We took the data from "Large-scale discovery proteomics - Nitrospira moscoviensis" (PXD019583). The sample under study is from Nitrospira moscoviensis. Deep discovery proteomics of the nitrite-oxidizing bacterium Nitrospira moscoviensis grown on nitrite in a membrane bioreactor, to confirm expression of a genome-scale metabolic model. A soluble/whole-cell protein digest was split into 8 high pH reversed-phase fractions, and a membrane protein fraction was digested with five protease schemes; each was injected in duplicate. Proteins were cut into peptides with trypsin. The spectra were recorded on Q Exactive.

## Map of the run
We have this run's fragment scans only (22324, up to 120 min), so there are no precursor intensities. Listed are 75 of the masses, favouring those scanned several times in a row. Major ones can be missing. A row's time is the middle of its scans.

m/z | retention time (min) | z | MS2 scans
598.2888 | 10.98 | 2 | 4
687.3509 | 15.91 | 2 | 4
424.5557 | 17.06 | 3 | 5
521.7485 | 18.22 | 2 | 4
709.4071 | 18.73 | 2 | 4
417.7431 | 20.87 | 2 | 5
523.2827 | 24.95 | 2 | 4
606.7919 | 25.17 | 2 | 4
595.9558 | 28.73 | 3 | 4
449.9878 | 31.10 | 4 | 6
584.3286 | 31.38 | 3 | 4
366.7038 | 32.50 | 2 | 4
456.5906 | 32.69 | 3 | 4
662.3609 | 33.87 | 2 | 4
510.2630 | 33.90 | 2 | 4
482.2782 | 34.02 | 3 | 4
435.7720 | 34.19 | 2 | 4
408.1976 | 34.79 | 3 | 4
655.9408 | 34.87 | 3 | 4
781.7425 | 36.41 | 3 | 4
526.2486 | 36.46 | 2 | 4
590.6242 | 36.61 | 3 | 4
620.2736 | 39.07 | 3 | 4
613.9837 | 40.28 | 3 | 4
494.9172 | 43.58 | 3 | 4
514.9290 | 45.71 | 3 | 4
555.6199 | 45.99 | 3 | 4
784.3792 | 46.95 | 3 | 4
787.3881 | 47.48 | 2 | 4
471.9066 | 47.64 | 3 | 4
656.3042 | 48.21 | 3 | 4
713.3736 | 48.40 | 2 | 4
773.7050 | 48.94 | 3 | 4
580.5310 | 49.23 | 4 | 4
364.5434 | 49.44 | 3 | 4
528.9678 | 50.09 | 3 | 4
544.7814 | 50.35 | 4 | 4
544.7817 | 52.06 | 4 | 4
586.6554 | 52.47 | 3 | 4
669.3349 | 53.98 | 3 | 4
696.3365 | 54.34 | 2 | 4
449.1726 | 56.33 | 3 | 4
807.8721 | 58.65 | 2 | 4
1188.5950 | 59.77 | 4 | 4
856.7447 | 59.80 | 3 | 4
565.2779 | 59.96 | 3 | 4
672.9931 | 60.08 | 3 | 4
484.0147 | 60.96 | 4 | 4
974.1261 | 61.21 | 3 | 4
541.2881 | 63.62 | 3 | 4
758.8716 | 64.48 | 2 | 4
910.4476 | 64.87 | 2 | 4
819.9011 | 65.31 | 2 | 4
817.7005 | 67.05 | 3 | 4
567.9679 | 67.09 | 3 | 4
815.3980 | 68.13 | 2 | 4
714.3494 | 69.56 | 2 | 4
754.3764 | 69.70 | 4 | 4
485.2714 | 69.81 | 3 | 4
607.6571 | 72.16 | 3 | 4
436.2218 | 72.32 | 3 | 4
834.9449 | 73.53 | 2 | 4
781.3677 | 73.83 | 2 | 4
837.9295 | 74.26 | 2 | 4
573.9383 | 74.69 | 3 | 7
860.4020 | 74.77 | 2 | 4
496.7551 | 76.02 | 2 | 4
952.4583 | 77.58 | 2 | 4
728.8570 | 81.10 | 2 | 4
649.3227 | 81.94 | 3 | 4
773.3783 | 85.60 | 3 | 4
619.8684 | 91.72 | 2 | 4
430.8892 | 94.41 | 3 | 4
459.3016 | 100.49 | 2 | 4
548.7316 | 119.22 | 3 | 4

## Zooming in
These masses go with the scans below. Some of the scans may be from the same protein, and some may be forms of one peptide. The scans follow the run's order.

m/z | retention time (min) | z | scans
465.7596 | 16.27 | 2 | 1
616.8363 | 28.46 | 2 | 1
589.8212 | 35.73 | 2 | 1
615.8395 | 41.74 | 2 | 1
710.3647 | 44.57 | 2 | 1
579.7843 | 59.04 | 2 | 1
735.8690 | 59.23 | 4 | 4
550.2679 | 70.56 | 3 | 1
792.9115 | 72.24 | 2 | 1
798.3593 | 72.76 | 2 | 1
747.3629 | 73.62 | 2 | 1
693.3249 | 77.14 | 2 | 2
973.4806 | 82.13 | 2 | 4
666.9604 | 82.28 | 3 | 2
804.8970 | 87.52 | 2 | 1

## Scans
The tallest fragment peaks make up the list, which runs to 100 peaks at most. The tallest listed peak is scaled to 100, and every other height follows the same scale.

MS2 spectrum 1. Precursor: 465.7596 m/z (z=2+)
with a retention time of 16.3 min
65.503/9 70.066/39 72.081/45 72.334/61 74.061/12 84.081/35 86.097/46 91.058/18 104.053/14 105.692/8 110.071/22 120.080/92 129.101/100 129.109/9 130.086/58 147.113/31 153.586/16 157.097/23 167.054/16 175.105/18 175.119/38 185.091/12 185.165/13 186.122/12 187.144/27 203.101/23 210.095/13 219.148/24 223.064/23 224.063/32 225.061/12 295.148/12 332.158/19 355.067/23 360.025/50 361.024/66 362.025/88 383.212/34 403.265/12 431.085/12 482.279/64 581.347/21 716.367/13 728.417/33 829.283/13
Top hit: TTFVVAHR
Conf.: very strong
Source protein: Lipid A export ATP-binding/permease protein MsbA (msbA, A0A0K2GHZ7)
Labelled peaks:
y1	175.119
y3	383.212
y4	482.279
y5	581.347
y6	728.417
b2	203.101
y2-NH3	295.148
b2-H2O	185.091
b3-H2O	332.158
a1	74.061
a2	175.105
imm(V)	72.081
imm(H)	110.071
imm(F)	120.080

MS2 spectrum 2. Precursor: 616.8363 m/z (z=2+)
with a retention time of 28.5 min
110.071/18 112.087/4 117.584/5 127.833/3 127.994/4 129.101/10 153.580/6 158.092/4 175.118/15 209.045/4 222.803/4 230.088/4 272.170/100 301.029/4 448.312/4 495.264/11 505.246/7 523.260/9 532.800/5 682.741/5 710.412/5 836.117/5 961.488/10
Top hit: SVAAGHPLIDPR
Conf.: strong
Source protein: Transcriptional regulatory protein DevR (DosR) (devR, A0A0K2G7M3)
Labelled peaks:
y1	175.118
y2	272.170
y6	710.412
b6	523.260
y1-NH3	158.092
b6-H2O	505.246
a6	495.264
imm(H)	110.071
imm(R-NH3)	112.087

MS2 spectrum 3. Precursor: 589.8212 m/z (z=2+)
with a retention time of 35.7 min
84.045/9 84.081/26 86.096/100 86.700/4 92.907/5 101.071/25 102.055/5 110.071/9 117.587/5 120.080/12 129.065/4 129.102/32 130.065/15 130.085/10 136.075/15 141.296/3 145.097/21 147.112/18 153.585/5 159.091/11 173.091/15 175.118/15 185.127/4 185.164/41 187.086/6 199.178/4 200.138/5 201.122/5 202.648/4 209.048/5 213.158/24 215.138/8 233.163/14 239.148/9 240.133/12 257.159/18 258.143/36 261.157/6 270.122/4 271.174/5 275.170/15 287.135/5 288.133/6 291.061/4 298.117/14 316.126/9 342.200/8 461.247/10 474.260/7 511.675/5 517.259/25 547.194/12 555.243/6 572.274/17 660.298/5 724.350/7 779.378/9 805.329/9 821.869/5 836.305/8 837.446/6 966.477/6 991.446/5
Top hit: IVEISYAQQK
Conf.: very strong
Source protein: Hydrogenase expression/formation protein (hypC, A0A088NAA6)
Labelled peaks:
y1	147.112
y2	275.170
y4	474.260
y6	724.350
y7	837.446
y8	966.477
b2	213.158
b3	342.200
y1-H2O	129.102
y1-NH3	130.085
y2-H2O	257.159
y2-NH3	258.143
a2	185.164
imm(E-H2O)	84.045
imm(K-NH3)	84.081
imm(L/I)	86.096
imm(Q)	101.071
imm(E)	102.055
imm(Y)	136.075

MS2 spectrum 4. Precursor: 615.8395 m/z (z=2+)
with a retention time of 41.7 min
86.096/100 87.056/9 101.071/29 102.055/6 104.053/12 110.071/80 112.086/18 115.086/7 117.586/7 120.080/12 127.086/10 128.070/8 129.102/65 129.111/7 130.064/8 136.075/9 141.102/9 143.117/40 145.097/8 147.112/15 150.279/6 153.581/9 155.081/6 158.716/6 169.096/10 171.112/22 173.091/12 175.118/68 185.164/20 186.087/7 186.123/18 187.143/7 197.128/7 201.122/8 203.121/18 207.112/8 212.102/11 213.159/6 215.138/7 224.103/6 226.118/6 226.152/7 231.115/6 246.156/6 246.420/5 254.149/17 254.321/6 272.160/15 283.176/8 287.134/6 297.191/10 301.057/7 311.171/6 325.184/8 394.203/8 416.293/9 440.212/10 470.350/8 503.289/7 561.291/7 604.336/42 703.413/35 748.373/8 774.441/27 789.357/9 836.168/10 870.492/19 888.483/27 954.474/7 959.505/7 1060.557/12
Top hit: GLTANAVTTLNR
Conf.: very strong
Source protein: RND-type permease AcrB (acrB, A0A0K2GDJ6)
Labelled peaks:
y1	175.118
y4	503.289
y5	604.336
y6	703.413
y7	774.441
y8	888.483
y10	1060.557
b2	171.112
b3	272.160
b3-H2O	254.149
b4-H2O	325.184
b5-NH3	440.212
a2	143.117
int TA-CO	145.097
int TA-H2O	155.081
int TA	173.091
int AN	186.087
int LT-CO	187.143
int LT-H2O	197.128
int VT	201.122
int LT	215.138
int TAN	287.134
imm(L/I)	86.096
imm(N)	87.056
imm(R-NH3)	112.086

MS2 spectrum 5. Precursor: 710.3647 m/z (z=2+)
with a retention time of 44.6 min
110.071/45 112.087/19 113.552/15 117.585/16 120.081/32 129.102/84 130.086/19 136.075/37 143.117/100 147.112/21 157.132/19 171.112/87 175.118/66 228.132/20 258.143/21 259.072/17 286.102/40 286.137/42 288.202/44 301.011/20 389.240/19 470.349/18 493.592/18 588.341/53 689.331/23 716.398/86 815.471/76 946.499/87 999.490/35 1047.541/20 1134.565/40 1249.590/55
Top hit: AVDSTMVQSNIVR
Conf.: very strong
Source protein: RND-type permease AcrB (acrB, A0A0K2GDJ6)
Labelled peaks:
y1	175.118
y5	588.341
y6	716.398
y7	815.471
y8	946.499
y9	1047.541
y10	1134.565
y11	1249.590
b2	171.112
b3	286.137
a2	143.117
a3	258.143
int VQ	228.132
imm(R-NH3)	112.087

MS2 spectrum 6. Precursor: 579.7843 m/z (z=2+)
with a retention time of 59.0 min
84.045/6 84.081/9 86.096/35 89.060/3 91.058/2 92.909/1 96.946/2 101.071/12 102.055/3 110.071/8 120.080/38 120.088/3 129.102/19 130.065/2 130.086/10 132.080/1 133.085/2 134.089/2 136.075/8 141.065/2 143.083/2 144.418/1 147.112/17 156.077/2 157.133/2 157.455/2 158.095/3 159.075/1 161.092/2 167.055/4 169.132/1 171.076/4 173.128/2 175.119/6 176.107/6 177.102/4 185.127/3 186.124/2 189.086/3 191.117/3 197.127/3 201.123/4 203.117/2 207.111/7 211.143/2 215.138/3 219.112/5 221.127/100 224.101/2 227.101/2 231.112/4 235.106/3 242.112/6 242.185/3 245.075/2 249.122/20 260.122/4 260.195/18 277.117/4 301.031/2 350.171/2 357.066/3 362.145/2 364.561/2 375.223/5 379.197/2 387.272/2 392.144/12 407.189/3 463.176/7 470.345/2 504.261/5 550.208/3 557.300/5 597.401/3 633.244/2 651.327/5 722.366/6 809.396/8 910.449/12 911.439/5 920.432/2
Top hit: TFTSAFEDIK
Conf.: very strong
Source protein: Putative Transposon Tn7 transposition protein TnsB (NITMOv2_0119, A0A0K2GJK8)
Labelled peaks:
y1	147.112
y2	260.195
y3	375.223
y4	504.261
y5	651.327
y6	722.366
y7	809.396
y8	910.449
b2	249.122
b3	350.171
y1-H2O	129.102
y1-NH3	130.086
y2-H2O	242.185
b2-H2O	231.112
a2	221.127
int SA-H2O	141.065
int SA	159.075
int TS-CO	161.092
int TS-H2O	171.076
int TS	189.086
int AF-CO	191.117
int AF	219.112
int TSA-H2O	242.112
int ED	245.075
int TSA	260.122
int FE	277.117
int FED	392.144
int FTSA	407.189
int AFED	463.176
imm(E-H2O)	84.045
imm(K-NH3)	84.081
imm(L/I)	86.096
imm(E)	102.055
imm(F)	120.080

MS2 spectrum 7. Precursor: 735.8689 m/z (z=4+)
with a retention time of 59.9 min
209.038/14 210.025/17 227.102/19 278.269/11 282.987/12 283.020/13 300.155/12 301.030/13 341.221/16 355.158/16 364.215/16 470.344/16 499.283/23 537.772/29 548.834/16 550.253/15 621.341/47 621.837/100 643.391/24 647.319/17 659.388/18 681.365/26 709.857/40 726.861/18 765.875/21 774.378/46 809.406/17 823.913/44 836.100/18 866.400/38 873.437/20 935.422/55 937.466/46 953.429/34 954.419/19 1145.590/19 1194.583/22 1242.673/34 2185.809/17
Top hit: no confident match

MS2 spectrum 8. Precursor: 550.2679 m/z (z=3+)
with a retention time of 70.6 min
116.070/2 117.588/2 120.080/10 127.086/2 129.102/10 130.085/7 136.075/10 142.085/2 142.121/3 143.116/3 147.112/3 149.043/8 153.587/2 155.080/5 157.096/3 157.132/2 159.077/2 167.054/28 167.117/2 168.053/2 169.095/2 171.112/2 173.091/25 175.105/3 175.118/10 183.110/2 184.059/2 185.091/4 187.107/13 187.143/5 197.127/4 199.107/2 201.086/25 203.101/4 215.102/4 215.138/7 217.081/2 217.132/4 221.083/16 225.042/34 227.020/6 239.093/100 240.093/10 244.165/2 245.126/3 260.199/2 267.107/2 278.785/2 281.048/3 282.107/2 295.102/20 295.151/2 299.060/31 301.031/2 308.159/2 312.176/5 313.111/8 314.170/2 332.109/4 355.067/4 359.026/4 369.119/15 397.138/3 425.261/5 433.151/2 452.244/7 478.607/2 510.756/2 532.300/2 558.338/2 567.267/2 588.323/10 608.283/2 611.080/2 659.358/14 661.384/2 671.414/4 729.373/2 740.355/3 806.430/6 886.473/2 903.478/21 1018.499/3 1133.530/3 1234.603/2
Top hit: AEITTDDPFAYLHR
Conf.: very strong
Source protein: Putative Transposon Tn7 transposition protein TnsB (NITMOv2_0119, A0A0K2GJK8)
Labelled peaks:
y1	175.118
y2	312.176
y3	425.261
y4	588.323
y5	659.358
y6	806.430
y7	903.478
y7^2	452.244
y8	1018.499
y9	1133.530
y9^2	567.267
b2	201.086
b3	314.170
y2-NH3	295.151
a2	173.091
int TDD	332.109
int TTDD	433.151
int PFAYLH	729.373
imm(F)	120.080
imm(Y)	136.075

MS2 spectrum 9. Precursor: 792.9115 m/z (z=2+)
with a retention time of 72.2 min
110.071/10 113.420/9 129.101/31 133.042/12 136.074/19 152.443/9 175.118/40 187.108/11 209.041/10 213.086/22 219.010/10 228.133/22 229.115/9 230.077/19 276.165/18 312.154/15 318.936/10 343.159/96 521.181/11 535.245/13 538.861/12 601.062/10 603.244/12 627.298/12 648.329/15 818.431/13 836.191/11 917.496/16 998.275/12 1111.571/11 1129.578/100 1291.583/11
Top hit: LNDLPDVAVLSASDR
Conf.: very strong
Source protein: Malate dehydrogenase (Oxaloacetate-decarboxylating) (maeA, A0A0K2GC35)
Labelled peaks:
y1	175.118
y5	535.245
y6	648.329
y8	818.431
y9	917.496
y11	1129.578
b2	228.133
b3	343.159
y11-H2O	1111.571
int PD	213.086
int DL	229.115
int ND	230.077
int PDV	312.154

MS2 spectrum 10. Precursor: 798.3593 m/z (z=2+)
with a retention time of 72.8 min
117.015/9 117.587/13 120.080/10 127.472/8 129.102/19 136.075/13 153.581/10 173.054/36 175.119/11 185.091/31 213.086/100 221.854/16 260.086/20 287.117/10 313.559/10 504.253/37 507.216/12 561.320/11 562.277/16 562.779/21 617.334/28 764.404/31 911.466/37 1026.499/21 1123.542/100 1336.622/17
Top hit: no peptide assigned
Seems to contain ions of: DGSPDPDFFLNQSR/2 at m/z 797.86, with b2 173.054, y1 175.119, b3 260.086, y4 504.253, y5 617.334, y6 764.404, y8 1026.499

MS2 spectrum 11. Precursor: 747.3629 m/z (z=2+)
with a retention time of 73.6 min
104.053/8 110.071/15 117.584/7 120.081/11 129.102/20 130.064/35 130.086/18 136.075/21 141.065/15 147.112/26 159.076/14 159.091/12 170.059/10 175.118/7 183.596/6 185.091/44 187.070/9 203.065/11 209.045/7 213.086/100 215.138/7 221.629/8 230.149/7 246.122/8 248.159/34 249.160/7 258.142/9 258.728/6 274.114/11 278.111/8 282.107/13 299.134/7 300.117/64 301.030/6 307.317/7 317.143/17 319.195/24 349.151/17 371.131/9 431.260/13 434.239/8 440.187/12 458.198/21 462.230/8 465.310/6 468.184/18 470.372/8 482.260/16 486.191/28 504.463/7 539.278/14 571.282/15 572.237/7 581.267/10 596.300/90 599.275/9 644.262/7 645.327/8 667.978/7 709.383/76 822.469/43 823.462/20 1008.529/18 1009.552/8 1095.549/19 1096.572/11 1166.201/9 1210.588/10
Top hit: ADPDSWIIGGYATK
Conf.: very strong
Source protein: Uncharacterized protein (NITMOv2_1415, A0A0K2GB78)
Labelled peaks:
y1	147.112
y2	248.159
y3	319.195
y4	482.260
y5	539.278
y6	596.300
y7	709.383
y8	822.469
y9	1008.529
y11	1210.588
b2	187.070
y1-H2O	129.102
y1-NH3	130.086
y2-H2O	230.149
y12-H2O^2	645.327
a2	159.076
int GGY	278.111
int PDS-H2O	282.107
int PDS	300.117
int GGYA	349.151
int PDSWI	599.275
imm(Y)	136.075
imm(W)	159.091

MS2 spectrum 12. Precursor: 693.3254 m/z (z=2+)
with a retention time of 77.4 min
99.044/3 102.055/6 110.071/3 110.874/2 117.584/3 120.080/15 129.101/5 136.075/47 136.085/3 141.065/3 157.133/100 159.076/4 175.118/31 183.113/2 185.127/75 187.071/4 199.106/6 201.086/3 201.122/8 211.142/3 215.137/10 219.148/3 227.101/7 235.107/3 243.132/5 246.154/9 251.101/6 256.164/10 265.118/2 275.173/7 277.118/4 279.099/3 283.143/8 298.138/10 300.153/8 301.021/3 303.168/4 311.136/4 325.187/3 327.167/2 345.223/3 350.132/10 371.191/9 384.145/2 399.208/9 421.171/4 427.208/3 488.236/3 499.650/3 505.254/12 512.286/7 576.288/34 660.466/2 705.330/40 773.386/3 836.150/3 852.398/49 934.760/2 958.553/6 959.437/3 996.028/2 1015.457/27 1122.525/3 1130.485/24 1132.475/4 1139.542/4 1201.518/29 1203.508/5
Top hit: ALADYFEAC(cam)VAR
Conf.: very strong
Source protein: Aspartyl/glutamyl-tRNA(Asn/Gln) amidotransferase subunit B (gatB, A0A0K2GFU3)
Labelled peaks:
y1	175.118
y2	246.154
y3	345.223
y4	505.254
y5	576.288
y6	705.330
y7	852.398
y8	1015.457
y9	1130.485
y10	1201.518
b2	185.127
b3	256.164
b4	371.191
a2	157.133
int AD-CO	159.076
int AD	187.071
int EA	201.086
int FE	277.118
int YF-CO	283.143
int LAD	300.153
int YF	311.136
int ADY	350.132
imm(E)	102.055
imm(F)	120.080
imm(Y)	136.075

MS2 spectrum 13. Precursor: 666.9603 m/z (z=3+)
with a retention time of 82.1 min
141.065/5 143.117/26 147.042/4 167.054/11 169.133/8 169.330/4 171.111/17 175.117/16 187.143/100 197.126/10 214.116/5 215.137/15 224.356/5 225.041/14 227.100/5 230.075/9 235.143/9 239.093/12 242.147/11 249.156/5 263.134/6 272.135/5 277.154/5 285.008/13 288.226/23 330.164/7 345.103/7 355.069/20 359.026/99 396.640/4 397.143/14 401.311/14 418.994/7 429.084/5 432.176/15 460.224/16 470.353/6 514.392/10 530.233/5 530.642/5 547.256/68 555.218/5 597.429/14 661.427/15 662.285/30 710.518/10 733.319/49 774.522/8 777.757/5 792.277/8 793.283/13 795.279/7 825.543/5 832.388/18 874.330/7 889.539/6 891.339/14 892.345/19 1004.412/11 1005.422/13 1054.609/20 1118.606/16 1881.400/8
Top hit: GLAVGPEDVLYVADSGNNR + an iron(III) ion in place of three protons (+52.911 Da) (site open)
Conf.: strong
Source protein: Putative NHL repeat protein (NITMOv2_1342, A0A0K2G9Z7)
Labelled peaks:
y1	175.117
y4	460.224
y5	547.256
y6	662.285
y7	733.319
y8	832.388
b2	171.111
b3	242.147
b8	792.277
b9	891.339
b10	1004.412
y2-NH3	272.135
y5-NH3	530.233
a2	143.117
b10 iso1	1005.422

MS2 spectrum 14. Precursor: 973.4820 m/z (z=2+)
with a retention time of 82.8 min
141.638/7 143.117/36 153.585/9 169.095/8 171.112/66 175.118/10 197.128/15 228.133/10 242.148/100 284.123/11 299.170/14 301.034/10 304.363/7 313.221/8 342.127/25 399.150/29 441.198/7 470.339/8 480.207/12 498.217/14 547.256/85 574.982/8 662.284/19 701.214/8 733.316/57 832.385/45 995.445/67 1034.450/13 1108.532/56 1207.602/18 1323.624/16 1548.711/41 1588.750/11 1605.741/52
Relative to scan 13, this peptide measures about 52.91 Da lighter. Recurring here: that scan's b2, b3, y1, y5, y6, y7 and y8.
Top hit: GLAVGPEDVLYVADSGNNR
Conf.: very strong
Source protein: Putative NHL repeat protein (NITMOv2_1342, A0A0K2G9Z7)
Labelled peaks:
y1	175.118
y5	547.256
y6	662.284
y7	733.316
y8	832.385
y9	995.445
y10	1108.532
y11	1207.602
y14	1548.711
y15	1605.741
b2	171.112
b3	242.148
a2	143.117
int AVG	228.133
int GPE	284.123
int PED	342.127
int GPED	399.150
int PEDV	441.198

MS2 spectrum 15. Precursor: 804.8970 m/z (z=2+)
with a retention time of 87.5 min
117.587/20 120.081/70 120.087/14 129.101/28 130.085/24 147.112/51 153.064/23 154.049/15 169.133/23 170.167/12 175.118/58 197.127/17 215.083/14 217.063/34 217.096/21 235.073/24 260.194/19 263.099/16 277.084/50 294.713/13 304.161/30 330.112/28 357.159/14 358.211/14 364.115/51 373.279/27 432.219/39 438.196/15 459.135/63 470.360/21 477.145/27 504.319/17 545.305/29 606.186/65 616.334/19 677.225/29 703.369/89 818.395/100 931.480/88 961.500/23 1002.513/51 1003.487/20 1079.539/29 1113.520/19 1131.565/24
Top hit: no confident match

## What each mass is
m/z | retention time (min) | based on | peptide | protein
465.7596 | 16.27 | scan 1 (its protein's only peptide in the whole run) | TTFVVAHR | msbA (rests on one peptide)
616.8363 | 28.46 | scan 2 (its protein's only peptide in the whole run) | SVAAGHPLIDPR | devR (rests on one peptide)
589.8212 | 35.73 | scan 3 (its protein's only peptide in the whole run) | IVEISYAQQK | hypC (rests on one peptide)
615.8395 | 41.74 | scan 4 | GLTANAVTTLNR | acrB
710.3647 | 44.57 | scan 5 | AVDSTMVQSNIVR | acrB
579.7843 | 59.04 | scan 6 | TFTSAFEDIK | Putative Transposon Tn7 transposition protein TnsB (A0A0K2GJK8)
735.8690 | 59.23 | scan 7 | not assigned | -
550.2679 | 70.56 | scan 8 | AEITTDDPFAYLHR | Putative Transposon Tn7 transposition protein TnsB (A0A0K2GJK8)
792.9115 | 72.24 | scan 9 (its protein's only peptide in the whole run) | LNDLPDVAVLSASDR | maeA (rests on one peptide)
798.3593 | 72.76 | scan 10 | not assigned | -
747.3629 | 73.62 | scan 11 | ADPDSWIIGGYATK | Uncharacterized protein (A0A0K2GB78)
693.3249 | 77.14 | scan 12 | ALADYFEAC(cam)VAR | gatB
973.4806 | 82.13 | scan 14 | GLAVGPEDVLYVADSGNNR | Putative NHL repeat protein (A0A0K2G9Z7)
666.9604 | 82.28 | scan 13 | GLAVGPEDVLYVADSGNNR and an iron(III) ion in place of three protons (+52.911 Da), position not fixed by the fragments | Putative NHL repeat protein (A0A0K2G9Z7)
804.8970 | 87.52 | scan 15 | not assigned | -

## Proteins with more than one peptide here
- Scans 4 and 5: 2 peptides of RND-type permease AcrB (acrB, A0A0K2GDJ6). These scans cover residues 259-271 and 794-805 of its 1075 residues.
- Scans 6 and 8: 2 peptides of Putative Transposon Tn7 transposition protein TnsB (NITMOv2_0119, A0A0K2GJK8). These scans cover residues 65-78 and 212-221 of its 729 residues.